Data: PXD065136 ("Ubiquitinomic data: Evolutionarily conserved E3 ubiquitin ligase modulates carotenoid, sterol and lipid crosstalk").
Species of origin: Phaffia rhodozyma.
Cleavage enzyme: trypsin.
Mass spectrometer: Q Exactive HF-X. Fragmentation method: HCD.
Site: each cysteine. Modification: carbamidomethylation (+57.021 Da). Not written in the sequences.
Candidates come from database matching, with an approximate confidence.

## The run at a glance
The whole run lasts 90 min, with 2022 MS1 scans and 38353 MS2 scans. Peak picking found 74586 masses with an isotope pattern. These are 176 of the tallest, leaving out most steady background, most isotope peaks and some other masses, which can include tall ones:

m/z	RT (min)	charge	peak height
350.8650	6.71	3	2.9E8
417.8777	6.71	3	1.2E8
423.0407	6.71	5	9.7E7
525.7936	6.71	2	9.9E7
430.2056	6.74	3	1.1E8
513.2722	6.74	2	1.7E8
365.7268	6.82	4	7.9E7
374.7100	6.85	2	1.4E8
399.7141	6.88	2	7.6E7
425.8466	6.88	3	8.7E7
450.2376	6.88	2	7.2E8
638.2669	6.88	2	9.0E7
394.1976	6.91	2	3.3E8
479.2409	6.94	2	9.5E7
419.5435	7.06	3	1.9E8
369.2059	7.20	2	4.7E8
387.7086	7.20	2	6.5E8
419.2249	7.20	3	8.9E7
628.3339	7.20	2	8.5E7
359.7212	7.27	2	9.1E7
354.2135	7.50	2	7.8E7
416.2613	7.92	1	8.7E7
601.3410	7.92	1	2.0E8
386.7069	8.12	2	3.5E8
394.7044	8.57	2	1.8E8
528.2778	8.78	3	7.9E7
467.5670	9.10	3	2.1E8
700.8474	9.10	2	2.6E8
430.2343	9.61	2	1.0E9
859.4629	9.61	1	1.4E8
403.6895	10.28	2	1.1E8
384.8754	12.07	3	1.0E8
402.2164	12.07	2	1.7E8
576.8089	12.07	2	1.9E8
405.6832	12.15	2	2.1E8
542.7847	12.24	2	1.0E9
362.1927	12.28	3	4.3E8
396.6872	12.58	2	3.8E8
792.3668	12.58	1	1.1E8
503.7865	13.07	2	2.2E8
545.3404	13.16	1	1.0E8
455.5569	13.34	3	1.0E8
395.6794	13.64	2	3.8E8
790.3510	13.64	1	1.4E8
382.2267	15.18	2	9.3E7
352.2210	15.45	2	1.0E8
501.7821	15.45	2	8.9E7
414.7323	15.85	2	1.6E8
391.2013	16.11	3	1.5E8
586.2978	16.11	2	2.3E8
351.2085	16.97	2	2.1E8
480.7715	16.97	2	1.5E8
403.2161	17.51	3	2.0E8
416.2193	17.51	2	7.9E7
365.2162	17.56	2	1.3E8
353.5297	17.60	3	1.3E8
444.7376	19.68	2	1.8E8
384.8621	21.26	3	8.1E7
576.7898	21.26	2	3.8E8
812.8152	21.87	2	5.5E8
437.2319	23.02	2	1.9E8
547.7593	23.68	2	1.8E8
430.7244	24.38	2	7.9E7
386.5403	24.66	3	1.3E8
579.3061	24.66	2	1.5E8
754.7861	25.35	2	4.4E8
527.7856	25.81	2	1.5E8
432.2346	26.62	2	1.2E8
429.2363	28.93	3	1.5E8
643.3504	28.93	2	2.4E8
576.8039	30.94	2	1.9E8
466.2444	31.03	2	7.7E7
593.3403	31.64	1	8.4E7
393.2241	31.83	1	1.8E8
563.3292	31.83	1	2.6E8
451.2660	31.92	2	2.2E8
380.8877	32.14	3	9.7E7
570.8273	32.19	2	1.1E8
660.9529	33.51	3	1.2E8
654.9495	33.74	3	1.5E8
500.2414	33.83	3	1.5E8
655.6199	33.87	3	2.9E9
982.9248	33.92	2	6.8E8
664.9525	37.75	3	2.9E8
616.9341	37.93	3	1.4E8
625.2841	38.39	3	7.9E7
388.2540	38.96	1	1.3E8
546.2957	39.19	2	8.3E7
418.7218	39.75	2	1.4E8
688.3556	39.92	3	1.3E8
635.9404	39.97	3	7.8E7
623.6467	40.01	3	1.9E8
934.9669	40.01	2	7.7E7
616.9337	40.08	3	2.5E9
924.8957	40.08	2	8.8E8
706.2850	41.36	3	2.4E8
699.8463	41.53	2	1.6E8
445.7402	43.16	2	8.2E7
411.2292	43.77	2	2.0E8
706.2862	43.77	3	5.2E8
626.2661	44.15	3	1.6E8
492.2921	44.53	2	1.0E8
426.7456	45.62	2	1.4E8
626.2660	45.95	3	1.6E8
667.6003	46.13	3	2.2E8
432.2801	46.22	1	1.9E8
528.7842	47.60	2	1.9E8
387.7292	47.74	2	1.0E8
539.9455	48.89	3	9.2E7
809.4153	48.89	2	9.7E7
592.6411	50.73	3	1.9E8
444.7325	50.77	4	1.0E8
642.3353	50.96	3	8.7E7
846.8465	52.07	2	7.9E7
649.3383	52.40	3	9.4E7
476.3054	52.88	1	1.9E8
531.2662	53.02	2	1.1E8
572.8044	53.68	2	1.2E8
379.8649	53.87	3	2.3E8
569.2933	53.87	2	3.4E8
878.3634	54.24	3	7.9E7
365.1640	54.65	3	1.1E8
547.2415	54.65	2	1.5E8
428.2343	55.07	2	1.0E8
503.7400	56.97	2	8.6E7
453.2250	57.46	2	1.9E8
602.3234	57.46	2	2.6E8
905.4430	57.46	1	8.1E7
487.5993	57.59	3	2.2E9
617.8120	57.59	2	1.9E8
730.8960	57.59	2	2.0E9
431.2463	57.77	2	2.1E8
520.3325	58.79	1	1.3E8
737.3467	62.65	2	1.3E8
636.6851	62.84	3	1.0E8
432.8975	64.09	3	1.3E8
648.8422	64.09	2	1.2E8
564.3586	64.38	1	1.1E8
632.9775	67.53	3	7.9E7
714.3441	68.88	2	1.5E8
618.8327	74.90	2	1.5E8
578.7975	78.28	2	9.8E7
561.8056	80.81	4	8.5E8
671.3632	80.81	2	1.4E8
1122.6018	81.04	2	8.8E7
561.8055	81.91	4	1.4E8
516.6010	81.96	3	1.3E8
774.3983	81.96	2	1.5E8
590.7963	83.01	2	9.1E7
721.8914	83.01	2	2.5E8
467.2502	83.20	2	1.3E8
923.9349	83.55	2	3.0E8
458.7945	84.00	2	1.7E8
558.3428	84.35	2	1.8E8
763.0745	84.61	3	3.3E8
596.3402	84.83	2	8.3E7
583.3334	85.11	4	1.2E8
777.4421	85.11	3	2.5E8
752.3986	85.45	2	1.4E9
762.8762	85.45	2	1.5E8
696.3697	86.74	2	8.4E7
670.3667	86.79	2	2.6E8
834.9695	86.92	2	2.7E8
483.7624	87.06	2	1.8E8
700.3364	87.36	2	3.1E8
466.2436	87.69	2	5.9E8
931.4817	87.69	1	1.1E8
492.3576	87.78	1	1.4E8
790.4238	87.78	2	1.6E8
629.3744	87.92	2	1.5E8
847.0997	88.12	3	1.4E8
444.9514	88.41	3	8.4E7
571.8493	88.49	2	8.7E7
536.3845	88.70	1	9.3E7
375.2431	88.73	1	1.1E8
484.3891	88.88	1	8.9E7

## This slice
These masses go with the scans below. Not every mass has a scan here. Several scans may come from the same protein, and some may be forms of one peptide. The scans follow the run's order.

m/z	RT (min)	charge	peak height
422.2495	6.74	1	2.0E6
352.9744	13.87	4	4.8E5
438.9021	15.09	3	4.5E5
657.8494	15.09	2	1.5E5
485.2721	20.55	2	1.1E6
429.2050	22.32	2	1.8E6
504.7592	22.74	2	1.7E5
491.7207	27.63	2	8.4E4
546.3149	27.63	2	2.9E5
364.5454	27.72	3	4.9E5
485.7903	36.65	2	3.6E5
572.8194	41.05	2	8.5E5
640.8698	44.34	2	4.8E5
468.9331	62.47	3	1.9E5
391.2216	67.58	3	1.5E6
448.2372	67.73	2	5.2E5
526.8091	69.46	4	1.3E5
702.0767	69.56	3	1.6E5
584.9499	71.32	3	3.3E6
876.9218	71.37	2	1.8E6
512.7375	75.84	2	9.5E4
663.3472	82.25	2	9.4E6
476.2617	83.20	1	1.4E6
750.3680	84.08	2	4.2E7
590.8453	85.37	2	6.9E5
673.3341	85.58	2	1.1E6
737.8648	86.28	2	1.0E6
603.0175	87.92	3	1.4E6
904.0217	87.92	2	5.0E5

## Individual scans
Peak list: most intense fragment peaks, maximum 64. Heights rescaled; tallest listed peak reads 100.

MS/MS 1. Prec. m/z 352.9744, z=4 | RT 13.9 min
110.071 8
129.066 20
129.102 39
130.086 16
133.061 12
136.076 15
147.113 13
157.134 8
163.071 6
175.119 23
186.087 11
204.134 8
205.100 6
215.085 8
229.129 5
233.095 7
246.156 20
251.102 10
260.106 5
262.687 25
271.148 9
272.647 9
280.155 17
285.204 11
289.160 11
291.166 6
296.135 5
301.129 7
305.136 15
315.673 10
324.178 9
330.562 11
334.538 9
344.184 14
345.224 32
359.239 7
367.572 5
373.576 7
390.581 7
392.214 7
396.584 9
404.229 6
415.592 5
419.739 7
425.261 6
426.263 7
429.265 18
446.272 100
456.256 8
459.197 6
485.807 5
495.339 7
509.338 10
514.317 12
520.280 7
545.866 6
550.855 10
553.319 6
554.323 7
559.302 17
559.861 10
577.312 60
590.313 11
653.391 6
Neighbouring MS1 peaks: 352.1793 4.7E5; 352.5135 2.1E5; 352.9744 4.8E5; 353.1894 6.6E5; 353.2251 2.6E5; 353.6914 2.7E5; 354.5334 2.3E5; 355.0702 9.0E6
Suggested sequence: RKPGIVRPITSGK (near certain)
Fragment assignments:
110.071 8 unassigned
129.066 20 unassigned
129.102 39 y1-H2O+
130.086 16 y1-NH3+
133.061 12 unassigned
136.076 15 unassigned
147.113 13 y1+
157.134 8 unassigned
163.071 6 unassigned
175.119 23 unassigned
186.087 11 unassigned
204.134 8 y2+
205.100 6 unassigned
215.085 8 unassigned
229.129 5 unassigned
233.095 7 unassigned
246.156 20 unassigned
251.102 10 unassigned
260.106 5 unassigned
262.687 25 unassigned
271.148 9 unassigned
272.647 9 unassigned
280.155 17 unassigned
285.204 11 b2+
289.160 11 unassigned
291.166 6 y3+
296.135 5 unassigned
301.129 7 unassigned
305.136 15 unassigned
315.673 10 unassigned
324.178 9 unassigned
330.562 11 unassigned
334.538 9 unassigned
344.184 14 unassigned
345.224 32 unassigned
359.239 7 unassigned
367.572 5 unassigned
373.576 7 b10+++
390.581 7 unassigned
392.214 7 y4+
396.584 9 unassigned
404.229 6 unassigned
415.592 5 unassigned
419.739 7 unassigned
425.261 6 unassigned
426.263 7 unassigned
429.265 18 y8++
446.272 100 unassigned
456.256 8 unassigned
459.197 6 unassigned
485.807 5 y9++
495.339 7 unassigned
509.338 10 b9++
514.317 12 y10++
520.280 7 unassigned
545.866 6 unassigned
550.855 10 b10-H2O++
553.319 6 unassigned
554.323 7 unassigned
559.302 17 unassigned
559.861 10 b10++
577.312 60 unassigned
590.313 11 unassigned
653.391 6 unassigned

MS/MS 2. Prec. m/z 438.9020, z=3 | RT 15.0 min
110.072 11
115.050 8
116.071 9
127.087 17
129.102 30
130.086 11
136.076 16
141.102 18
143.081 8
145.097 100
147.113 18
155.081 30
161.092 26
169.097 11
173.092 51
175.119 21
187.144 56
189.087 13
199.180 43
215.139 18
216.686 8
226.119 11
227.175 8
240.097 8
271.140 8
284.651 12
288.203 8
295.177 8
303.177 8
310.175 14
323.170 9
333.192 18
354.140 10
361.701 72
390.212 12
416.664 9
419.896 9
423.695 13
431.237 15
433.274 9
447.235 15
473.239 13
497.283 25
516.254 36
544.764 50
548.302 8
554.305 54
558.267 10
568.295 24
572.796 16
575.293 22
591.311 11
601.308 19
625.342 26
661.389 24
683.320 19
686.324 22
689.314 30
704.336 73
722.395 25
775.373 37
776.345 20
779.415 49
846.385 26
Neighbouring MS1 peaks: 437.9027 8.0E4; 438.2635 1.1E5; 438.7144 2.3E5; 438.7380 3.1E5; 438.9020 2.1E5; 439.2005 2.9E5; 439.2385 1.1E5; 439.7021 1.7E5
Suggested sequence: LLK[GG]YDHQQR (near certain)
Fragment assignments:
110.072 11 imm. H
115.050 8 unassigned
116.071 9 unassigned
127.087 17 unassigned
129.102 30 unassigned
130.086 11 unassigned
136.076 16 imm. Y
141.102 18 unassigned
143.081 8 unassigned
145.097 100 unassigned
147.113 18 unassigned
155.081 30 unassigned
161.092 26 unassigned
169.097 11 unassigned
173.092 51 unassigned
175.119 21 y1+
187.144 56 unassigned
189.087 13 unassigned
199.180 43 a2+
215.139 18 unassigned
216.686 8 unassigned
226.119 11 unassigned
227.175 8 b2+
240.097 8 unassigned
271.140 8 unassigned
284.651 12 y4++
288.203 8 unassigned
295.177 8 unassigned
303.177 8 y2+
310.175 14 unassigned
323.170 9 unassigned
333.192 18 unassigned
354.140 10 unassigned
361.701 72 unassigned
390.212 12 unassigned
416.664 9 unassigned
419.896 9 unassigned
423.695 13 y6++
431.237 15 y3+
433.274 9 unassigned
447.235 15 unassigned
473.239 13 unassigned
497.283 25 unassigned
516.254 36 unassigned
544.764 50 y7++
548.302 8 unassigned
554.305 54 unassigned
558.267 10 unassigned
568.295 24 y4+
572.796 16 unassigned
575.293 22 unassigned
591.311 11 unassigned
601.308 19 y8++
625.342 26 unassigned
661.389 24 unassigned
683.320 19 y5+
686.324 22 unassigned
689.314 30 unassigned
704.336 73 unassigned
722.395 25 unassigned
775.373 37 unassigned
776.345 20 unassigned
779.415 49 unassigned
846.385 26 y6+

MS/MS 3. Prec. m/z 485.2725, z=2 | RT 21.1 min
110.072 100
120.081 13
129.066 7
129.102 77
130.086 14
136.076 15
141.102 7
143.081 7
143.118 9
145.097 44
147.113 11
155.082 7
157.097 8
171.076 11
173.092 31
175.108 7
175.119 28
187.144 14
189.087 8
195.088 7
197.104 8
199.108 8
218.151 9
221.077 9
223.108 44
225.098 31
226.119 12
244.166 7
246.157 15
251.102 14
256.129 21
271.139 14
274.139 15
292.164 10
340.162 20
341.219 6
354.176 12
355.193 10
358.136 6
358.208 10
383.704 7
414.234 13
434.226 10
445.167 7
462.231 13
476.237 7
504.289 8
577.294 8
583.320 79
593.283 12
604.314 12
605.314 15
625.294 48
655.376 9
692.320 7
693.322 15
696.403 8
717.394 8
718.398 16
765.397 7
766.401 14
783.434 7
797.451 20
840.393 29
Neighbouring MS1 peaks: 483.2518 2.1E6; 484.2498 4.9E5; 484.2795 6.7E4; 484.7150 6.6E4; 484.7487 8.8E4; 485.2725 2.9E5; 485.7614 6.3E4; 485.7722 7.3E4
Suggested sequence: no confident match

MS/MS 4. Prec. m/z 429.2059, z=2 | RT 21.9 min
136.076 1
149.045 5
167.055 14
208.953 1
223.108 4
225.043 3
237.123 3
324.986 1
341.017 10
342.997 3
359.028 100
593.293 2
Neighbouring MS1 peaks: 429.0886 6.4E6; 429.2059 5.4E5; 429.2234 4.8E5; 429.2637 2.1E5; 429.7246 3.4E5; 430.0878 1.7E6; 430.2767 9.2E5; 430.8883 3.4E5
Suggested sequence: TYPEGYK (toss-up)
Fragment assignments:
136.076 1 imm. Y
149.045 5 unassigned
167.055 14 unassigned
208.953 1 unassigned
223.108 4 unassigned
225.043 3 unassigned
237.123 3 a2+
324.986 1 unassigned
341.017 10 unassigned
342.997 3 unassigned
359.028 100 unassigned
593.293 2 y5+

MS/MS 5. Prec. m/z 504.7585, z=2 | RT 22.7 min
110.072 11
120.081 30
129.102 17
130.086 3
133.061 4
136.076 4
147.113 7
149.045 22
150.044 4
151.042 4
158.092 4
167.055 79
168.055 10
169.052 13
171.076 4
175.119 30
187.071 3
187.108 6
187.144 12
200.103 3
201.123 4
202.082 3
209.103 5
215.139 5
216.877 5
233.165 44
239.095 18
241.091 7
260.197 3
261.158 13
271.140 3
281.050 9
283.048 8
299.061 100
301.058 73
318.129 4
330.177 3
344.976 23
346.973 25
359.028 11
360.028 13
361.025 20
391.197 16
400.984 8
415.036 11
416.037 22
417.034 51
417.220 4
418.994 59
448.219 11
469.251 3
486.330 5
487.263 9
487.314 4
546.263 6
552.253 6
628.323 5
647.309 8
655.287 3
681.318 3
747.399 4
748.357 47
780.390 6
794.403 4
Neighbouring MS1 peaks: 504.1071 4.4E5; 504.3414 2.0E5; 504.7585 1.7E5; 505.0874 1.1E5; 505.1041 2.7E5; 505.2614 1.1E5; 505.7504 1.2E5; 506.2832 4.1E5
Suggested sequence: FITTENQR (near certain)
Fragment assignments:
110.072 11 unassigned
120.081 30 imm. F
129.102 17 unassigned
130.086 3 unassigned
133.061 4 unassigned
136.076 4 unassigned
147.113 7 unassigned
149.045 22 unassigned
150.044 4 unassigned
151.042 4 unassigned
158.092 4 y1-NH3+
167.055 79 unassigned
168.055 10 unassigned
169.052 13 unassigned
171.076 4 unassigned
175.119 30 y1+
187.071 3 unassigned
187.108 6 unassigned
187.144 12 unassigned
200.103 3 unassigned
201.123 4 unassigned
202.082 3 unassigned
209.103 5 unassigned
215.139 5 unassigned
216.877 5 unassigned
233.165 44 a2+
239.095 18 unassigned
241.091 7 unassigned
260.197 3 unassigned
261.158 13 b2+
271.140 3 unassigned
281.050 9 unassigned
283.048 8 unassigned
299.061 100 unassigned
301.058 73 unassigned
318.129 4 unassigned
330.177 3 unassigned
344.976 23 unassigned
346.973 25 unassigned
359.028 11 unassigned
360.028 13 unassigned
361.025 20 unassigned
391.197 16 unassigned
400.984 8 unassigned
415.036 11 unassigned
416.037 22 unassigned
417.034 51 unassigned
417.220 4 y3+
418.994 59 unassigned
448.219 11 unassigned
469.251 3 unassigned
486.330 5 unassigned
487.263 9 unassigned
487.314 4 unassigned
546.263 6 y4+
552.253 6 unassigned
628.323 5 unassigned
647.309 8 y5+
655.287 3 unassigned
681.318 3 unassigned
747.399 4 unassigned
748.357 47 y6+
780.390 6 unassigned
794.403 4 unassigned

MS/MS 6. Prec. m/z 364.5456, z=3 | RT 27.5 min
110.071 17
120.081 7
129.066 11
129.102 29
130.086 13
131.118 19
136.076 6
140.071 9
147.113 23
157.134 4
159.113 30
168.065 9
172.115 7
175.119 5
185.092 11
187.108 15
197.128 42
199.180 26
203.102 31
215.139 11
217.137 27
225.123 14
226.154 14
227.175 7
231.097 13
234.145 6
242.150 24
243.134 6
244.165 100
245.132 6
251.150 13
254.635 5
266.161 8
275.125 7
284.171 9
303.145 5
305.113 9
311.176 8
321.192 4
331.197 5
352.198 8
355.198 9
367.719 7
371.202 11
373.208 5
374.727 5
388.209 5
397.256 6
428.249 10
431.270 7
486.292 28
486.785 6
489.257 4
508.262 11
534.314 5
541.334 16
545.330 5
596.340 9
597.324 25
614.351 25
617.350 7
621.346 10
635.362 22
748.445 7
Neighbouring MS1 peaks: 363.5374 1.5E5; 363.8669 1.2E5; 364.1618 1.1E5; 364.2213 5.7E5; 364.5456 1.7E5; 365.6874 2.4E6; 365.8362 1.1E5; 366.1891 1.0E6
Suggested sequence: TELITHLHK (near certain)
Fragment assignments:
110.071 17 imm. H
120.081 7 unassigned
129.066 11 unassigned
129.102 29 y1-H2O+
130.086 13 y1-NH3+
131.118 19 unassigned
136.076 6 unassigned
140.071 9 unassigned
147.113 23 y1+
157.134 4 unassigned
159.113 30 unassigned
168.065 9 unassigned
172.115 7 unassigned
175.119 5 unassigned
185.092 11 unassigned
187.108 15 unassigned
197.128 42 unassigned
199.180 26 unassigned
203.102 31 a2+
215.139 11 unassigned
217.137 27 unassigned
225.123 14 unassigned
226.154 14 unassigned
227.175 7 unassigned
231.097 13 b2+
234.145 6 unassigned
242.150 24 unassigned
243.134 6 unassigned
244.165 100 unassigned
245.132 6 unassigned
251.150 13 unassigned
254.635 5 unassigned
266.161 8 y2-H2O+
275.125 7 unassigned
284.171 9 y2+
303.145 5 unassigned
305.113 9 unassigned
311.176 8 unassigned
321.192 4 unassigned
331.197 5 unassigned
352.198 8 unassigned
355.198 9 unassigned
367.719 7 unassigned
371.202 11 unassigned
373.208 5 unassigned
374.727 5 y6++
388.209 5 unassigned
397.256 6 y3+
428.249 10 unassigned
431.270 7 y7++
486.292 28 unassigned
486.785 6 y8-H2O++
489.257 4 unassigned
508.262 11 unassigned
534.314 5 y4+
541.334 16 unassigned
545.330 5 unassigned
596.340 9 unassigned
597.324 25 unassigned
614.351 25 unassigned
617.350 7 y5-H2O+
621.346 10 unassigned
635.362 22 y5+
748.445 7 y6+

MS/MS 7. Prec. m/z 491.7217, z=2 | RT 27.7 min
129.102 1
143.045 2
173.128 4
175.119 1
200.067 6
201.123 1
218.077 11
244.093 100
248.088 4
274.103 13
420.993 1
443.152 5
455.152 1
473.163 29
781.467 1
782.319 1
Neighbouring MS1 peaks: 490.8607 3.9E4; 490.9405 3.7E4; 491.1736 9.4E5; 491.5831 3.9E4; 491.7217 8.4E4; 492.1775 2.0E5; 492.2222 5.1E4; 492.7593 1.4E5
Suggested sequence: SLACMTDGK (toss-up)
Fragment assignments:
129.102 1 y1-H2O+
143.045 2 unassigned
173.128 4 a2+
175.119 1 unassigned
200.067 6 unassigned
201.123 1 b2+
218.077 11 unassigned
244.093 100 unassigned
248.088 4 unassigned
274.103 13 unassigned
420.993 1 unassigned
443.152 5 unassigned
455.152 1 unassigned
473.163 29 unassigned
781.467 1 unassigned
782.319 1 y7+

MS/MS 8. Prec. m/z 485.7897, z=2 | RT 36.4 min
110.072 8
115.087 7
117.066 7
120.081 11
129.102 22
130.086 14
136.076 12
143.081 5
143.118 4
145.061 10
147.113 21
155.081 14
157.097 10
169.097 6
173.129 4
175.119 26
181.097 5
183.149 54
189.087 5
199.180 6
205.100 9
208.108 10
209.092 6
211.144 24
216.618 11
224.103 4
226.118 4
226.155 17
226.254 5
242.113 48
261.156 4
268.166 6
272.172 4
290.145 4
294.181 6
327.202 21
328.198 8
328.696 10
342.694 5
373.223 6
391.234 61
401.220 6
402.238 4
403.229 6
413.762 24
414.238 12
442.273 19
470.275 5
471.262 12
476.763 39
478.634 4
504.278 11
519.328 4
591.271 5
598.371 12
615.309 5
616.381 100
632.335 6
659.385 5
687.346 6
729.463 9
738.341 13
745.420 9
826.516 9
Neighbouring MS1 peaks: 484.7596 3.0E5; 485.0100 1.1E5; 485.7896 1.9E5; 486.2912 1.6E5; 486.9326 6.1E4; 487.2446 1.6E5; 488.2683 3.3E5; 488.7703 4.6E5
Suggested sequence: SGPLPKPFK (near certain)
Fragment assignments:
110.072 8 unassigned
115.087 7 unassigned
117.066 7 a2+
120.081 11 imm. F
129.102 22 y1-H2O+
130.086 14 y1-NH3+
136.076 12 unassigned
143.081 5 unassigned
143.118 4 unassigned
145.061 10 b2+
147.113 21 y1+
155.081 14 int. GP
157.097 10 unassigned
169.097 6 unassigned
173.129 4 unassigned
175.119 26 unassigned
181.097 5 unassigned
183.149 54 int. PL-CO
189.087 5 unassigned
199.180 6 unassigned
205.100 9 unassigned
208.108 10 unassigned
209.092 6 unassigned
211.144 24 int. PL
216.618 11 unassigned
224.103 4 b3-H2O+
226.118 4 unassigned
226.155 17 int. PK
226.254 5 unassigned
242.113 48 b3+
261.156 4 unassigned
268.166 6 int. GPL
272.172 4 unassigned
290.145 4 unassigned
294.181 6 y2+
327.202 21 unassigned
328.198 8 unassigned
328.696 10 unassigned
342.694 5 unassigned
373.223 6 y3-H2O+
391.234 61 y3+
401.220 6 unassigned
402.238 4 unassigned
403.229 6 unassigned
413.762 24 y7++
414.238 12 unassigned
442.273 19 y8++
470.275 5 int. PKPF
471.262 12 unassigned
476.763 39 unassigned
478.634 4 unassigned
504.278 11 unassigned
519.328 4 y4+
591.271 5 unassigned
598.371 12 unassigned
615.309 5 unassigned
616.381 100 y5+
632.335 6 unassigned
659.385 5 b7-H2O+
687.346 6 unassigned
729.463 9 y6+
738.341 13 unassigned
745.420 9 unassigned
826.516 9 y7+

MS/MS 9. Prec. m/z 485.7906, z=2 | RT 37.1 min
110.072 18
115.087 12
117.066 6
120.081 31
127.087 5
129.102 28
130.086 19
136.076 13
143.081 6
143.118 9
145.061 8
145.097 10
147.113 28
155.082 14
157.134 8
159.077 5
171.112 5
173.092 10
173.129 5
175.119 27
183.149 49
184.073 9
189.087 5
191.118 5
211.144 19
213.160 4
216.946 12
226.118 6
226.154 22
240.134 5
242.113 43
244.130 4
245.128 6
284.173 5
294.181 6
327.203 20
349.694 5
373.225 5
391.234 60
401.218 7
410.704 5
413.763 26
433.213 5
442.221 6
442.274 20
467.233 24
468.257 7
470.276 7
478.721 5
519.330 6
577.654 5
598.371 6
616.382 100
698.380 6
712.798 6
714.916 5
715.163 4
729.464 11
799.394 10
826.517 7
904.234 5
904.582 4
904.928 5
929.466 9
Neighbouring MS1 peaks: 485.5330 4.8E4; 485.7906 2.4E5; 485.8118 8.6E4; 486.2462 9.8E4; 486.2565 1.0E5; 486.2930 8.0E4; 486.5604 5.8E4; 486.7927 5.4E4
Same precursor as scan 8. Shared peaks include that scan's y2+, y3+, y4+, y5+, y6+, y7+, y7++ and y8++.
Suggested sequence: SGPLPKPFK (near certain)
Fragment assignments:
110.072 18 unassigned
115.087 12 unassigned
117.066 6 a2+
120.081 31 imm. F
127.087 5 int. GP-CO
129.102 28 y1-H2O+
130.086 19 y1-NH3+
136.076 13 unassigned
143.081 6 unassigned
143.118 9 unassigned
145.061 8 b2+
145.097 10 unassigned
147.113 28 y1+
155.082 14 int. GP
157.134 8 unassigned
159.077 5 unassigned
171.112 5 unassigned
173.092 10 unassigned
173.129 5 unassigned
175.119 27 unassigned
183.149 49 int. PL-CO
184.073 9 unassigned
189.087 5 unassigned
191.118 5 unassigned
211.144 19 int. PL
213.160 4 unassigned
216.946 12 unassigned
226.118 6 unassigned
226.154 22 int. PK
240.134 5 unassigned
242.113 43 b3+
244.130 4 unassigned
245.128 6 int. PF
284.173 5 unassigned
294.181 6 y2+
327.203 20 unassigned
349.694 5 unassigned
373.225 5 y3-H2O+
391.234 60 y3+
401.218 7 unassigned
410.704 5 unassigned
413.763 26 y7++
433.213 5 unassigned
442.221 6 unassigned
442.274 20 y8++
467.233 24 unassigned
468.257 7 unassigned
470.276 7 int. PKPF
478.721 5 unassigned
519.330 6 y4+
577.654 5 unassigned
598.371 6 unassigned
616.382 100 y5+
698.380 6 unassigned
712.798 6 unassigned
714.916 5 unassigned
715.163 4 unassigned
729.464 11 y6+
799.394 10 unassigned
826.517 7 y7+
904.234 5 unassigned
904.582 4 unassigned
904.928 5 unassigned
929.466 9 unassigned

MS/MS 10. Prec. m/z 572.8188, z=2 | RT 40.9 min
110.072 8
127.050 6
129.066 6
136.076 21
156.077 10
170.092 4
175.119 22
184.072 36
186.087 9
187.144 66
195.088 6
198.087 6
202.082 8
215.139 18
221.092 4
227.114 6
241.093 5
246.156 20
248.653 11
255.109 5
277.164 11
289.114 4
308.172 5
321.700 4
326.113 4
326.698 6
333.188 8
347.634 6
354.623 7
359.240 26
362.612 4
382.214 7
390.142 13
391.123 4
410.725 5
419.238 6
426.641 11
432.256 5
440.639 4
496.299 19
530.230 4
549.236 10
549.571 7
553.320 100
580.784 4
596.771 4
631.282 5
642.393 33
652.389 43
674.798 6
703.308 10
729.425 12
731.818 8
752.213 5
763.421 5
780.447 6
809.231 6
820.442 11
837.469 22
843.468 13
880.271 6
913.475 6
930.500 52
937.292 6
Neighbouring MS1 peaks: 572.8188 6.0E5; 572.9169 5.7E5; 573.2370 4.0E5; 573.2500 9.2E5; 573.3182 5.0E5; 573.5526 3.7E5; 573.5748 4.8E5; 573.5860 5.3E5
Suggested sequence: TLSNSPLVTGR (near certain)
Fragment assignments:
110.072 8 unassigned
127.050 6 unassigned
129.066 6 unassigned
136.076 21 unassigned
156.077 10 unassigned
170.092 4 unassigned
175.119 22 y1+
184.072 36 unassigned
186.087 9 unassigned
187.144 66 a2+
195.088 6 unassigned
198.087 6 unassigned
202.082 8 unassigned
215.139 18 b2+
221.092 4 unassigned
227.114 6 unassigned
241.093 5 unassigned
246.156 20 unassigned
248.653 11 unassigned
255.109 5 unassigned
277.164 11 unassigned
289.114 4 int. SNS
308.172 5 unassigned
321.700 4 y6++
326.113 4 unassigned
326.698 6 unassigned
333.188 8 y3+
347.634 6 unassigned
354.623 7 unassigned
359.240 26 unassigned
362.612 4 unassigned
382.214 7 unassigned
390.142 13 unassigned
391.123 4 unassigned
410.725 5 unassigned
419.238 6 unassigned
426.641 11 unassigned
432.256 5 y4+
440.639 4 unassigned
496.299 19 unassigned
530.230 4 unassigned
549.236 10 unassigned
549.571 7 unassigned
553.320 100 unassigned
580.784 4 unassigned
596.771 4 unassigned
631.282 5 unassigned
642.393 33 y6+
652.389 43 unassigned
674.798 6 unassigned
703.308 10 unassigned
729.425 12 y7+
731.818 8 unassigned
752.213 5 unassigned
763.421 5 unassigned
780.447 6 unassigned
809.231 6 unassigned
820.442 11 unassigned
837.469 22 unassigned
843.468 13 y8+
880.271 6 unassigned
913.475 6 y9-NH3+
930.500 52 y9+
937.292 6 unassigned

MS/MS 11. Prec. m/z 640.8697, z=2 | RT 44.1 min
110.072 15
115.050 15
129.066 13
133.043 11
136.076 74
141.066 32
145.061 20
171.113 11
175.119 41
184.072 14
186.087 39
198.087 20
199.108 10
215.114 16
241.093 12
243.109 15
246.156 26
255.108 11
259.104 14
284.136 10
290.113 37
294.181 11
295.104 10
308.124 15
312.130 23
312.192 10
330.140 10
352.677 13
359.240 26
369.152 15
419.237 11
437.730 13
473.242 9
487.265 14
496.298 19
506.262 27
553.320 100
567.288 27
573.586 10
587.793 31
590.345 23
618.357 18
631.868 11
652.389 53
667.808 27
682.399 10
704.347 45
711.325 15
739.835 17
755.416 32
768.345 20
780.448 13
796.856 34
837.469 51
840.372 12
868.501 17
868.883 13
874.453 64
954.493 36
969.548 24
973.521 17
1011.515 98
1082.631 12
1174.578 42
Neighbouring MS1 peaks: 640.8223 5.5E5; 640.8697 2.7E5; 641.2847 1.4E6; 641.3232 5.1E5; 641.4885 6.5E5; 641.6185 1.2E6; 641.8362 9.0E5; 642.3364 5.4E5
Suggested sequence: TPLTLHQTLTR (near certain)
Fragment assignments:
110.072 15 imm. H
115.050 15 unassigned
129.066 13 unassigned
133.043 11 unassigned
136.076 74 unassigned
141.066 32 unassigned
145.061 20 unassigned
171.113 11 a2+
175.119 41 y1+
184.072 14 unassigned
186.087 39 unassigned
198.087 20 unassigned
199.108 10 b2+
215.114 16 unassigned
241.093 12 unassigned
243.109 15 unassigned
246.156 26 unassigned
255.108 11 unassigned
259.104 14 unassigned
284.136 10 unassigned
290.113 37 unassigned
294.181 11 b3-H2O+
295.104 10 unassigned
308.124 15 unassigned
312.130 23 unassigned
312.192 10 b3+
330.140 10 unassigned
352.677 13 unassigned
359.240 26 unassigned
369.152 15 unassigned
419.237 11 unassigned
437.730 13 unassigned
473.242 9 unassigned
487.265 14 unassigned
496.298 19 unassigned
506.262 27 unassigned
553.320 100 unassigned
567.288 27 unassigned
573.586 10 unassigned
587.793 31 unassigned
590.345 23 y10++
618.357 18 y5+
631.868 11 precursor-H2O++
652.389 53 unassigned
667.808 27 unassigned
682.399 10 unassigned
704.347 45 unassigned
711.325 15 unassigned
739.835 17 unassigned
755.416 32 y6+
768.345 20 unassigned
780.448 13 unassigned
796.856 34 unassigned
837.469 51 unassigned
840.372 12 unassigned
868.501 17 y7+
868.883 13 unassigned
874.453 64 unassigned
954.493 36 unassigned
969.548 24 y8+
973.521 17 unassigned
1011.515 98 unassigned
1082.631 12 y9+
1174.578 42 unassigned

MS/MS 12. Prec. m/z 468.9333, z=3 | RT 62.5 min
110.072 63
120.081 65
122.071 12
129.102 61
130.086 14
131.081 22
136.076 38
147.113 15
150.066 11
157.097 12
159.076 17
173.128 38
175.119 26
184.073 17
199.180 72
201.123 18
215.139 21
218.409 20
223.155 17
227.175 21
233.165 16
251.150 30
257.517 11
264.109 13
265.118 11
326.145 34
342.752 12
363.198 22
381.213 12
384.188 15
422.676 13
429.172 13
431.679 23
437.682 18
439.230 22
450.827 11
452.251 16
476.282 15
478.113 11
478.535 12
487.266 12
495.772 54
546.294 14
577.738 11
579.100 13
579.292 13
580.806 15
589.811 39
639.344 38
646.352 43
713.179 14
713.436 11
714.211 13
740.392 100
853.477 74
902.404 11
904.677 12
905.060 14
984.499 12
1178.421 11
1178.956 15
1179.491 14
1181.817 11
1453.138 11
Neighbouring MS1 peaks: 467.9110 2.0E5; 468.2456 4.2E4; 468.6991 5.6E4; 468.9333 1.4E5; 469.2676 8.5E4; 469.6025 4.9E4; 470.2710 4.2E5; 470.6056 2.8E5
Suggested sequence: ILSTHLTYLSTR (near certain)
Fragment assignments:
110.072 63 imm. H
120.081 65 unassigned
122.071 12 unassigned
129.102 61 unassigned
130.086 14 unassigned
131.081 22 unassigned
136.076 38 imm. Y
147.113 15 unassigned
150.066 11 unassigned
157.097 12 unassigned
159.076 17 unassigned
173.128 38 int. LS-CO
175.119 26 y1+
184.073 17 unassigned
199.180 72 a2+
201.123 18 int. LS
215.139 21 int. LT
218.409 20 unassigned
223.155 17 int. HL-CO
227.175 21 b2+
233.165 16 unassigned
251.150 30 int. HL
257.517 11 unassigned
264.109 13 unassigned
265.118 11 int. TY
326.145 34 int. STH
342.752 12 unassigned
363.198 22 y3+
381.213 12 unassigned
384.188 15 unassigned
422.676 13 unassigned
429.172 13 unassigned
431.679 23 unassigned
437.682 18 unassigned
439.230 22 int. LSTH
450.827 11 unassigned
452.251 16 unassigned
476.282 15 y4+
478.113 11 unassigned
478.535 12 unassigned
487.266 12 unassigned
495.772 54 y8++
546.294 14 y9++
577.738 11 unassigned
579.100 13 unassigned
579.292 13 unassigned
580.806 15 y10-H2O++
589.811 39 y10++
639.344 38 y5+
646.352 43 y11++
713.179 14 unassigned
713.436 11 unassigned
714.211 13 unassigned
740.392 100 y6+
853.477 74 y7+
902.404 11 unassigned
904.677 12 unassigned
905.060 14 unassigned
984.499 12 unassigned
1178.421 11 unassigned
1178.956 15 unassigned
1179.491 14 unassigned
1181.817 11 unassigned
1453.138 11 unassigned

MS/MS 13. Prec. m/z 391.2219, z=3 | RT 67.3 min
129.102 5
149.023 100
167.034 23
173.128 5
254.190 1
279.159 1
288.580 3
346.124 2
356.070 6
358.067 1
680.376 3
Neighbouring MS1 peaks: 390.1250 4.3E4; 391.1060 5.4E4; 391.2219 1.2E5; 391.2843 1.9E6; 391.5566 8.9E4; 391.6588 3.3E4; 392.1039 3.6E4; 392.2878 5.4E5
Suggested sequence: SLYKPAAFFK (toss-up)
Fragment assignments:
129.102 5 y1-H2O+
149.023 100 unassigned
167.034 23 unassigned
173.128 5 a2+
254.190 1 unassigned
279.159 1 unassigned
288.580 3 unassigned
346.124 2 unassigned
356.070 6 unassigned
358.067 1 unassigned
680.376 3 y6+

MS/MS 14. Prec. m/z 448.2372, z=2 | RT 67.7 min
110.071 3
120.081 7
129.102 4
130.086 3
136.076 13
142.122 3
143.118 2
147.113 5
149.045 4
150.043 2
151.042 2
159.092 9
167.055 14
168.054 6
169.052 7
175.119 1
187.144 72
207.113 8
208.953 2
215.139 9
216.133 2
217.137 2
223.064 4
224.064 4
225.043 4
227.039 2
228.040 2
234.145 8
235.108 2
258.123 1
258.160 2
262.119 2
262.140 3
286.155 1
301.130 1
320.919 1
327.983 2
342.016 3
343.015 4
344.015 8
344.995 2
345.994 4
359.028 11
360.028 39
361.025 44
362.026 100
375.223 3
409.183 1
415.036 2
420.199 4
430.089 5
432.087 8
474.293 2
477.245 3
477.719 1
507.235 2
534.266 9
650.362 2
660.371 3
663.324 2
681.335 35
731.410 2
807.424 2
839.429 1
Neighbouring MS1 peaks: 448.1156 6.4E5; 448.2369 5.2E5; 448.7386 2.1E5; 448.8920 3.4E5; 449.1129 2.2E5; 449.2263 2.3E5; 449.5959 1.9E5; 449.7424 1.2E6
Suggested sequence: TIFGGWSK (near certain)
Fragment assignments:
110.071 3 unassigned
120.081 7 imm. F
129.102 4 y1-H2O+
130.086 3 y1-NH3+
136.076 13 unassigned
142.122 3 unassigned
143.118 2 unassigned
147.113 5 y1+
149.045 4 unassigned
150.043 2 unassigned
151.042 2 unassigned
159.092 9 imm. W
167.055 14 unassigned
168.054 6 unassigned
169.052 7 unassigned
175.119 1 unassigned
187.144 72 a2+
207.113 8 unassigned
208.953 2 unassigned
215.139 9 b2+
216.133 2 y2-H2O+
217.137 2 unassigned
223.064 4 unassigned
224.064 4 unassigned
225.043 4 unassigned
227.039 2 unassigned
228.040 2 unassigned
234.145 8 y2+
235.108 2 unassigned
258.123 1 unassigned
258.160 2 unassigned
262.119 2 int. FGG
262.140 3 unassigned
286.155 1 unassigned
301.130 1 int. GGW
320.919 1 unassigned
327.983 2 unassigned
342.016 3 unassigned
343.015 4 unassigned
344.015 8 unassigned
344.995 2 unassigned
345.994 4 unassigned
359.028 11 unassigned
360.028 39 unassigned
361.025 44 unassigned
362.026 100 unassigned
375.223 3 unassigned
409.183 1 unassigned
415.036 2 unassigned
420.199 4 unassigned
430.089 5 unassigned
432.087 8 unassigned
474.293 2 unassigned
477.245 3 y4+
477.719 1 unassigned
507.235 2 unassigned
534.266 9 y5+
650.362 2 unassigned
660.371 3 unassigned
663.324 2 y6-H2O+
681.335 35 y6+
731.410 2 unassigned
807.424 2 unassigned
839.429 1 unassigned

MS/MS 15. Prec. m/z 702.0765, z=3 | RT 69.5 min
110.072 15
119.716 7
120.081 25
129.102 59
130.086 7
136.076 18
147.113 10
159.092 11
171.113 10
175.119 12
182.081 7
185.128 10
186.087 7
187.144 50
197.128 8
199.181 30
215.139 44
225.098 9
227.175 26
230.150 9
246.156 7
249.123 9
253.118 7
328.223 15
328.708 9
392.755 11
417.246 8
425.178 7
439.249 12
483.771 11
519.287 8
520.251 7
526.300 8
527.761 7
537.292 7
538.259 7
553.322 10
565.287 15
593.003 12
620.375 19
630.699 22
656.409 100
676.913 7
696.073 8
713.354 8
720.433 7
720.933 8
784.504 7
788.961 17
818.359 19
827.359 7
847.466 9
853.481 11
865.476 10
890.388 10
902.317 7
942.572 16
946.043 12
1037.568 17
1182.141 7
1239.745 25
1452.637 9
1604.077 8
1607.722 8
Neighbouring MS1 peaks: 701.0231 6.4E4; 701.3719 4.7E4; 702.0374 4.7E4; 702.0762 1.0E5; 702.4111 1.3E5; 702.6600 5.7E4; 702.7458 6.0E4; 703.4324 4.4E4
Suggested sequence: TLLAEHSLPTVGTKPVITAR (near certain)
Fragment assignments:
110.072 15 imm. H
119.716 7 unassigned
120.081 25 unassigned
129.102 59 unassigned
130.086 7 unassigned
136.076 18 unassigned
147.113 10 unassigned
159.092 11 unassigned
171.113 10 unassigned
175.119 12 y1+
182.081 7 unassigned
185.128 10 int. LA
186.087 7 unassigned
187.144 50 a2+
197.128 8 b2-H2O+
199.181 30 int. LL-CO
215.139 44 b2+
225.098 9 int. HS
227.175 26 int. LL
230.150 9 int. TK
246.156 7 y2+
249.123 9 unassigned
253.118 7 unassigned
328.223 15 b3+
328.708 9 y6++
392.755 11 y7++
417.246 8 unassigned
425.178 7 int. AEHS
439.249 12 unassigned
483.771 11 unassigned
519.287 8 unassigned
520.251 7 unassigned
526.300 8 unassigned
527.761 7 unassigned
537.292 7 unassigned
538.259 7 unassigned
553.322 10 unassigned
565.287 15 unassigned
593.003 12 y17+++
620.375 19 y12++
630.699 22 y18+++
656.409 100 y6+
676.913 7 y13++
696.073 8 precursor-H2O+++
713.354 8 unassigned
720.433 7 y14++
720.933 8 y14++ M+1
784.504 7 y7+
788.961 17 y15++
818.359 19 unassigned
827.359 7 unassigned
847.466 9 b8-H2O+
853.481 11 y16++
865.476 10 b8+
890.388 10 unassigned
902.317 7 unassigned
942.572 16 y9+
946.043 12 unassigned
1037.568 17 unassigned
1182.141 7 unassigned
1239.745 25 y12+
1452.637 9 unassigned
1604.077 8 unassigned
1607.722 8 unassigned

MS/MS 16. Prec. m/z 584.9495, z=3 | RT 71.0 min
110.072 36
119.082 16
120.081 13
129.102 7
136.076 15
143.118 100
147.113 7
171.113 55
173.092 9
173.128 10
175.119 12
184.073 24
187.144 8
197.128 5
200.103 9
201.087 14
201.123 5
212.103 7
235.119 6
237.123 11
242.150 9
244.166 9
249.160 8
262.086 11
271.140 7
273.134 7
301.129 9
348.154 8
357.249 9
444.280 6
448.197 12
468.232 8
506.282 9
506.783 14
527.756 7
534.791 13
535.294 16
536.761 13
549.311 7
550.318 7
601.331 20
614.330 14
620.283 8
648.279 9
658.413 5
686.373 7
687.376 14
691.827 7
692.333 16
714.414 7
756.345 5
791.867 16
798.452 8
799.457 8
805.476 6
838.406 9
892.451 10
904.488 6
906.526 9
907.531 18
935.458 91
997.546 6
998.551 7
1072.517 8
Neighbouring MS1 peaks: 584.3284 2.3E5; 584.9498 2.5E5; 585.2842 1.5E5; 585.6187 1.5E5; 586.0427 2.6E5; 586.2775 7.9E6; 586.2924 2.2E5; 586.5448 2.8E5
Suggested sequence: GLAEFYHPGTEYNVR (near certain)
Fragment assignments:
110.072 36 imm. H
119.082 16 unassigned
120.081 13 imm. F
129.102 7 unassigned
136.076 15 imm. Y
143.118 100 a2+
147.113 7 unassigned
171.113 55 b2+
173.092 9 int. AE-CO
173.128 10 unassigned
175.119 12 y1+
184.073 24 unassigned
187.144 8 unassigned
197.128 5 unassigned
200.103 9 unassigned
201.087 14 int. AE
201.123 5 unassigned
212.103 7 unassigned
235.119 6 int. HP
237.123 11 unassigned
242.150 9 b3+
244.166 9 unassigned
249.160 8 unassigned
262.086 11 unassigned
271.140 7 unassigned
273.134 7 int. YH-CO
301.129 9 int. YH
348.154 8 int. AEF
357.249 9 unassigned
444.280 6 unassigned
448.197 12 int. FYH
468.232 8 y8++
506.282 9 unassigned
506.783 14 unassigned
527.756 7 y9-H2O++
534.791 13 unassigned
535.294 16 unassigned
536.761 13 y9++
549.311 7 unassigned
550.318 7 unassigned
601.331 20 unassigned
614.330 14 unassigned
620.283 8 unassigned
648.279 9 unassigned
658.413 5 unassigned
686.373 7 unassigned
687.376 14 unassigned
691.827 7 y11++
692.333 16 unassigned
714.414 7 unassigned
756.345 5 y12++
791.867 16 y13++
798.452 8 unassigned
799.457 8 unassigned
805.476 6 unassigned
838.406 9 y7+
892.451 10 unassigned
904.488 6 unassigned
906.526 9 unassigned
907.531 18 unassigned
935.458 91 y8+
997.546 6 unassigned
998.551 7 unassigned
1072.517 8 y9+

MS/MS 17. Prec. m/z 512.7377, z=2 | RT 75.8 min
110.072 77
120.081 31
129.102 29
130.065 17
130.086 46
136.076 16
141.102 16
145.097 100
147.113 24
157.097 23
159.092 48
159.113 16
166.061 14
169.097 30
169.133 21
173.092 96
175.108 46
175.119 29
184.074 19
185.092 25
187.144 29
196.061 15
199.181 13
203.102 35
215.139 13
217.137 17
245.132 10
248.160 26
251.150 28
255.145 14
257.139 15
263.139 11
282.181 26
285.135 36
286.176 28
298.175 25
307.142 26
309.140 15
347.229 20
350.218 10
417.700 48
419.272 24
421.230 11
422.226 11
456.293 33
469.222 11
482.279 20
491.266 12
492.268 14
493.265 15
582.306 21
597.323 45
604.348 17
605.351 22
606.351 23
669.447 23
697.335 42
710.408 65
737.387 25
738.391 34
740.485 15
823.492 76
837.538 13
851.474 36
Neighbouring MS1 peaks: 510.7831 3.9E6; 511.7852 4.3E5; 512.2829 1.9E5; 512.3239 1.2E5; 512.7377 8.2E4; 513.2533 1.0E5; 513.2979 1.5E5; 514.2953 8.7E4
Suggested sequence: unknown

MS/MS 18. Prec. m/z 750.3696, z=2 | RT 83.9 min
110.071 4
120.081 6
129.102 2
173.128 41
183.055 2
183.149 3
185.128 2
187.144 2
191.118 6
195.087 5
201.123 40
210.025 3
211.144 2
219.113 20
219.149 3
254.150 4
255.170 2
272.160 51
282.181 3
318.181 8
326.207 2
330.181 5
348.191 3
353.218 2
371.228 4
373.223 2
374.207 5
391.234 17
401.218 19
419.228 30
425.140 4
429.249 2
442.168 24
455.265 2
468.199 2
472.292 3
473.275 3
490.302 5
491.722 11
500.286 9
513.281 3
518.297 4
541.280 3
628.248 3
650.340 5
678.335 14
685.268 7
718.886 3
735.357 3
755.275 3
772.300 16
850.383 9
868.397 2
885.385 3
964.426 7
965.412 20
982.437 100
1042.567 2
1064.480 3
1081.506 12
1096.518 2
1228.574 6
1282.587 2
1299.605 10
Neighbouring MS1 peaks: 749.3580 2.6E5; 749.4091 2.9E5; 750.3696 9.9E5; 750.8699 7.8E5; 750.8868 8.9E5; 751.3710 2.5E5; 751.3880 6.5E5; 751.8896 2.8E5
Suggested sequence: no reliable match

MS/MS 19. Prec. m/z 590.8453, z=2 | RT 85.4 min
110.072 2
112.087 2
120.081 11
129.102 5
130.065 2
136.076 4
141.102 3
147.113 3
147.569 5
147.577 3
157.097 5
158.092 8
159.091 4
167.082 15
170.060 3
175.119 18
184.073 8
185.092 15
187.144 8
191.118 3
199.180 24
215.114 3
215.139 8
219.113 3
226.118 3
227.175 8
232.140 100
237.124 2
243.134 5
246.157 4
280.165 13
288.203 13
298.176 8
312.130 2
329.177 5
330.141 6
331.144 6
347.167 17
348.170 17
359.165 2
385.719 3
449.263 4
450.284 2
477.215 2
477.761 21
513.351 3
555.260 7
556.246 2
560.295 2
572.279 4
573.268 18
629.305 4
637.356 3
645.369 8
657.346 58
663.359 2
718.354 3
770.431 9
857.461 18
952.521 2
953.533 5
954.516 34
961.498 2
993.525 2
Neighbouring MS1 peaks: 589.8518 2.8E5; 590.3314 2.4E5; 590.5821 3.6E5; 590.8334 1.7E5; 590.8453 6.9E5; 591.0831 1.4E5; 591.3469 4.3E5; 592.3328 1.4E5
Suggested sequence: LLPSLPQWAR (near certain)
Fragment assignments:
110.072 2 unassigned
112.087 2 imm. R-NH3
120.081 11 unassigned
129.102 5 unassigned
130.065 2 unassigned
136.076 4 unassigned
141.102 3 unassigned
147.113 3 unassigned
147.569 5 unassigned
147.577 3 unassigned
157.097 5 unassigned
158.092 8 y1-NH3+
159.091 4 imm. W
167.082 15 unassigned
170.060 3 unassigned
175.119 18 y1+
184.073 8 unassigned
185.092 15 unassigned
187.144 8 unassigned
191.118 3 unassigned
199.180 24 a2+
215.114 3 unassigned
215.139 8 unassigned
219.113 3 unassigned
226.118 3 unassigned
227.175 8 b2+
232.140 100 unassigned
237.124 2 unassigned
243.134 5 unassigned
246.157 4 y2+
280.165 13 int. LPS-H2O
288.203 13 unassigned
298.176 8 int. LPS
312.130 2 unassigned
329.177 5 y5++
330.141 6 unassigned
331.144 6 unassigned
347.167 17 unassigned
348.170 17 unassigned
359.165 2 unassigned
385.719 3 y6++
449.263 4 unassigned
450.284 2 unassigned
477.215 2 unassigned
477.761 21 y8++
513.351 3 unassigned
555.260 7 unassigned
556.246 2 unassigned
560.295 2 y4+
572.279 4 unassigned
573.268 18 unassigned
629.305 4 unassigned
637.356 3 unassigned
645.369 8 unassigned
657.346 58 y5+
663.359 2 unassigned
718.354 3 unassigned
770.431 9 y6+
857.461 18 y7+
952.521 2 unassigned
953.533 5 unassigned
954.516 34 y8+
961.498 2 unassigned
993.525 2 unassigned

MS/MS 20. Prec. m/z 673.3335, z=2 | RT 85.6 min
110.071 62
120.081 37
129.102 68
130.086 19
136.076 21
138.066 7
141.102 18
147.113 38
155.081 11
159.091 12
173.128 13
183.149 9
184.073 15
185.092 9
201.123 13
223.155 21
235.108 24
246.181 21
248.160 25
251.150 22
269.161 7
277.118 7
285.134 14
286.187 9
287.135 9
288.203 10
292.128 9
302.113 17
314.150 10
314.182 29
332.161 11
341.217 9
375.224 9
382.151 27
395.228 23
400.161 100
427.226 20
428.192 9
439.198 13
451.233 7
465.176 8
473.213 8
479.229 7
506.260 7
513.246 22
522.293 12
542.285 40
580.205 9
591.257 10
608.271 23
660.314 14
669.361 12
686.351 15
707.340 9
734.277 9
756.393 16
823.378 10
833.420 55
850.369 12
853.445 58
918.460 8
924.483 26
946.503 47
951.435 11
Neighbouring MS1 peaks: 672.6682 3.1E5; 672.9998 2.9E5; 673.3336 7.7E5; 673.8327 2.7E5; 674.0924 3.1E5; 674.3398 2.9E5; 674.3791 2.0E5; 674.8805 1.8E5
Suggested sequence: DFHIFYQFTK (near certain)
Fragment assignments:
110.071 62 imm. H
120.081 37 imm. F
129.102 68 y1-H2O+
130.086 19 y1-NH3+
136.076 21 imm. Y
138.066 7 unassigned
141.102 18 unassigned
147.113 38 y1+
155.081 11 unassigned
159.091 12 unassigned
173.128 13 unassigned
183.149 9 unassigned
184.073 15 unassigned
185.092 9 unassigned
201.123 13 unassigned
223.155 21 int. HI-CO
235.108 24 a2+
246.181 21 unassigned
248.160 25 y2+
251.150 22 int. HI
269.161 7 unassigned
277.118 7 unassigned
285.134 14 int. FH
286.187 9 unassigned
287.135 9 unassigned
288.203 10 unassigned
292.128 9 int. YQ
302.113 17 unassigned
314.150 10 unassigned
314.182 29 unassigned
332.161 11 unassigned
341.217 9 unassigned
375.224 9 unassigned
382.151 27 b3-H2O+
395.228 23 y3+
400.161 100 b3+
427.226 20 unassigned
428.192 9 unassigned
439.198 13 int. FYQ
451.233 7 unassigned
465.176 8 unassigned
473.213 8 unassigned
479.229 7 unassigned
506.260 7 y4-NH3+
513.246 22 b4+
522.293 12 unassigned
542.285 40 y8++
580.205 9 unassigned
591.257 10 unassigned
608.271 23 unassigned
660.314 14 b5+
669.361 12 unassigned
686.351 15 y5+
707.340 9 unassigned
734.277 9 unassigned
756.393 16 unassigned
823.378 10 b6+
833.420 55 y6+
850.369 12 unassigned
853.445 58 unassigned
918.460 8 unassigned
924.483 26 unassigned
946.503 47 y7+
951.435 11 b7+

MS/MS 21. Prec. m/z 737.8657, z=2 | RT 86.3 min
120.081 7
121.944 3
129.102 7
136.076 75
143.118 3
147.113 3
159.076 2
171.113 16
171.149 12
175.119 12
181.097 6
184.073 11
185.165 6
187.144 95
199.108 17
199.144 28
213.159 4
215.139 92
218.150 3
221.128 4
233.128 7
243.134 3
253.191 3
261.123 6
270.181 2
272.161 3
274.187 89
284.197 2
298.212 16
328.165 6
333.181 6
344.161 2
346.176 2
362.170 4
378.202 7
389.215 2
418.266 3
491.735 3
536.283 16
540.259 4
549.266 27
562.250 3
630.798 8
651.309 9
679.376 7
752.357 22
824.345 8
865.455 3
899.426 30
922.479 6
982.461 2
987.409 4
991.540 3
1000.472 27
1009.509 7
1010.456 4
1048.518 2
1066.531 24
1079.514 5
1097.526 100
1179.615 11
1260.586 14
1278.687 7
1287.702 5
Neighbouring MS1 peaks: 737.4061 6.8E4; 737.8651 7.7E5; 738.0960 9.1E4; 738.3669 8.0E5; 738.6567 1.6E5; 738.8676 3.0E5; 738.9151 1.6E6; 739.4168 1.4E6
Suggested sequence: TLYPTFTDFDVR (near certain)
Fragment assignments:
120.081 7 imm. F
121.944 3 unassigned
129.102 7 unassigned
136.076 75 imm. Y
143.118 3 unassigned
147.113 3 unassigned
159.076 2 unassigned
171.113 16 int. PT-CO
171.149 12 unassigned
175.119 12 y1+
181.097 6 int. PT-H2O
184.073 11 unassigned
185.165 6 unassigned
187.144 95 a2+
199.108 17 int. PT
199.144 28 unassigned
213.159 4 unassigned
215.139 92 b2+
218.150 3 unassigned
221.128 4 unassigned
233.128 7 int. YP-CO
243.134 3 unassigned
253.191 3 unassigned
261.123 6 int. YP
270.181 2 unassigned
272.161 3 unassigned
274.187 89 y2+
284.197 2 unassigned
298.212 16 unassigned
328.165 6 int. PTF-H2O
333.181 6 unassigned
344.161 2 int. YPT-H2O
346.176 2 int. PTF
362.170 4 int. YPT
378.202 7 b3+
389.215 2 y3+
418.266 3 unassigned
491.735 3 y8-H2O++
536.283 16 y4+
540.259 4 y9-H2O++
549.266 27 y9++
562.250 3 int. PTFTD
630.798 8 y10++
651.309 9 y5+
679.376 7 unassigned
752.357 22 y6+
824.345 8 unassigned
865.455 3 unassigned
899.426 30 y7+
922.479 6 unassigned
982.461 2 y8-H2O+
987.409 4 unassigned
991.540 3 unassigned
1000.472 27 y8+
1009.509 7 unassigned
1010.456 4 unassigned
1048.518 2 unassigned
1066.531 24 unassigned
1079.514 5 y9-H2O+
1097.526 100 y9+
1179.615 11 unassigned
1260.586 14 y10+
1278.687 7 unassigned
1287.702 5 unassigned

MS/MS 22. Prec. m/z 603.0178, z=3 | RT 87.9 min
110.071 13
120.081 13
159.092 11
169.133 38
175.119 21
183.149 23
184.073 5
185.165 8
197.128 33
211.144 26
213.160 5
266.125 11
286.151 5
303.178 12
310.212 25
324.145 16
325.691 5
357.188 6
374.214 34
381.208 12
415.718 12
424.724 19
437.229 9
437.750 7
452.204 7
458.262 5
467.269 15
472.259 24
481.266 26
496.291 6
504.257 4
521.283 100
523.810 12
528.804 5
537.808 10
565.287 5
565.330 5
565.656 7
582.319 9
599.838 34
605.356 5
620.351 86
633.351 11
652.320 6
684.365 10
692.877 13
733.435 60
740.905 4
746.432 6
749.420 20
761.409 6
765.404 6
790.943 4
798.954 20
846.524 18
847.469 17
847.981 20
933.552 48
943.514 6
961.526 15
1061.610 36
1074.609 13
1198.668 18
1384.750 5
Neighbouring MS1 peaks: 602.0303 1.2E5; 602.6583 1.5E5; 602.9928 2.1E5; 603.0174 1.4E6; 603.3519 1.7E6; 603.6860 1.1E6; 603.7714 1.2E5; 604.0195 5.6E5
Suggested sequence: LPVLWHQSLLVFAQR (near certain)
Fragment assignments:
110.071 13 imm. H
120.081 13 imm. F
159.092 11 imm. W
169.133 38 int. PV-CO
175.119 21 y1+
183.149 23 a2+
184.073 5 unassigned
185.165 8 int. VL-CO
197.128 33 int. PV
211.144 26 b2+
213.160 5 int. VL
266.125 11 int. HQ
286.151 5 y2-NH3+
303.178 12 y2+
310.212 25 b3+
324.145 16 int. WH
325.691 5 unassigned
357.188 6 y3-NH3+
374.214 34 y3+
381.208 12 unassigned
415.718 12 unassigned
424.724 19 unassigned
437.229 9 int. LWH
437.750 7 b7++
452.204 7 int. WHQ
458.262 5 unassigned
467.269 15 unassigned
472.259 24 b8-H2O++
481.266 26 b8++
496.291 6 int. PVLW
504.257 4 y4-NH3+
521.283 100 y4+
523.810 12 unassigned
528.804 5 b9-H2O++
537.808 10 b9++
565.287 5 int. LWHQ
565.330 5 unassigned
565.656 7 unassigned
582.319 9 unassigned
599.838 34 y10++
605.356 5 unassigned
620.351 86 y5+
633.351 11 int. PVLWH
652.320 6 unassigned
684.365 10 y11-NH3++
692.877 13 y11++
733.435 60 y6+
740.905 4 y12-NH3++
746.432 6 b6+
749.420 20 y12++
761.409 6 int. PVLWHQ
765.404 6 unassigned
790.943 4 unassigned
798.954 20 y13++
846.524 18 y7+
847.469 17 unassigned
847.981 20 unassigned
933.552 48 y8+
943.514 6 b8-H2O+
961.526 15 b8+
1061.610 36 y9+
1074.609 13 b9+
1198.668 18 y10+
1384.750 5 y11+

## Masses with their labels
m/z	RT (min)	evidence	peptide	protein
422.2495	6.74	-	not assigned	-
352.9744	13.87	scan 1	RKPGIVRPITSGK	Microfilament motor (A0A0F7SNJ1)
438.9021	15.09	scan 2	LLK[GG]YDHQQR	Casein kinase II subunit alpha (A0A0F7SWJ4)
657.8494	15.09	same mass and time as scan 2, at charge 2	LLK[GG]YDHQQR	Casein kinase II subunit alpha (A0A0F7SWJ4)
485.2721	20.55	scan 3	not assigned	-
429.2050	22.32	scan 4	TYPEGYK (uncertain)	COP9 signalosome complex subunit 5 (A0A0F7SQD7), if the peptide is right
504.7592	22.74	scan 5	FITTENQR	Casein kinase II subunit alpha (A0A0F7SWJ4)
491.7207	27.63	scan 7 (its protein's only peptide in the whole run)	SLACMTDGK (uncertain)	Mitotic spindle checkpoint protein BUB3, WD repeat superfamily (A0A0F7SLT9), if the peptide is right (rests on one peptide)
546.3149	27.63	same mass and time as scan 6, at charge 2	TELITHLHK	Microfilament motor (A0A0F7SNJ1)
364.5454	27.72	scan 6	TELITHLHK	Microfilament motor (A0A0F7SNJ1)
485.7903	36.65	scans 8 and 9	SGPLPKPFK	Cell adhesion complex protein bystin (A0A0F7SPL5)
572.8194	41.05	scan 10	TLSNSPLVTGR	COP9 signalosome complex subunit 5 (A0A0F7SQD7)
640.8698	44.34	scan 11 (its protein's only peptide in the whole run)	TPLTLHQTLTR	Apurinic-apyrimidinic endonuclease 1 (A0A0F7SP65) (rests on one peptide)
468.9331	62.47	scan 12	ILSTHLTYLSTR	ER to golgi transport protein/RAD50-interacting protein 1 (A0A0F7SSE0)
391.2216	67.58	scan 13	SLYKPAAFFK (uncertain)	Cell adhesion complex protein bystin (A0A0F7SPL5), if the peptide is right
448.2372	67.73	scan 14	TIFGGWSK	ER to golgi transport protein/RAD50-interacting protein 1 (A0A0F7SSE0)
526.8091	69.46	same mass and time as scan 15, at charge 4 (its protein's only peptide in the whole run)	TLLAEHSLPTVGTKPVITAR	Postreplication repair E3 ubiquitin-protein ligase RAD18 (A0A0F7SVC6) (rests on one peptide)
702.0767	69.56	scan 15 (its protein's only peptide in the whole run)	TLLAEHSLPTVGTKPVITAR	Postreplication repair E3 ubiquitin-protein ligase RAD18 (A0A0F7SVC6) (rests on one peptide)
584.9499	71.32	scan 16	GLAEFYHPGTEYNVR	Casein kinase II subunit alpha (A0A0F7SWJ4)
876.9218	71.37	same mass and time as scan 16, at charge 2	GLAEFYHPGTEYNVR	Casein kinase II subunit alpha (A0A0F7SWJ4)
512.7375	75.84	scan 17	not assigned	-
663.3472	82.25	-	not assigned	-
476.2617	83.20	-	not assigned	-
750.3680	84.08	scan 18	not assigned	-
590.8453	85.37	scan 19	LLPSLPQWAR	Cell adhesion complex protein bystin (A0A0F7SPL5)
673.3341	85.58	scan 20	DFHIFYQFTK	Microfilament motor (A0A0F7SNJ1)
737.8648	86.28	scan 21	TLYPTFTDFDVR	a variant or close relative of Casein kinase II subunit alpha (A0A0F7SWJ4)
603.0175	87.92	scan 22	LPVLWHQSLLVFAQR	Cell adhesion complex protein bystin (A0A0F7SPL5)
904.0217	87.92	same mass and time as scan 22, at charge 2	LPVLWHQSLLVFAQR	Cell adhesion complex protein bystin (A0A0F7SPL5)

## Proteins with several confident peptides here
- Scans 1, 6 and 20: 3 peptides of Microfilament motor (A0A0F7SNJ1, Phaffia rhodozyma). These scans cover residues 238-247, 914-922 and 985-997 of its 1303 residues.
- Scans 2, 5, 16 and 21: 4 peptides of Casein kinase II subunit alpha (A0A0F7SWJ4, Phaffia rhodozyma) or of its close relatives.
- Scans 8, 9, 19 and 22: 3 peptides of Cell adhesion complex protein bystin (A0A0F7SPL5, Phaffia rhodozyma). These scans cover residues 221-239 and 406-420 of its 474 residues. Scan 13 may belong here too.
- Scans 12 and 14: 2 peptides of ER to golgi transport protein/RAD50-interacting protein 1 (A0A0F7SSE0, Phaffia rhodozyma). These scans cover residues 684-695 and 720-727 of its 847 residues.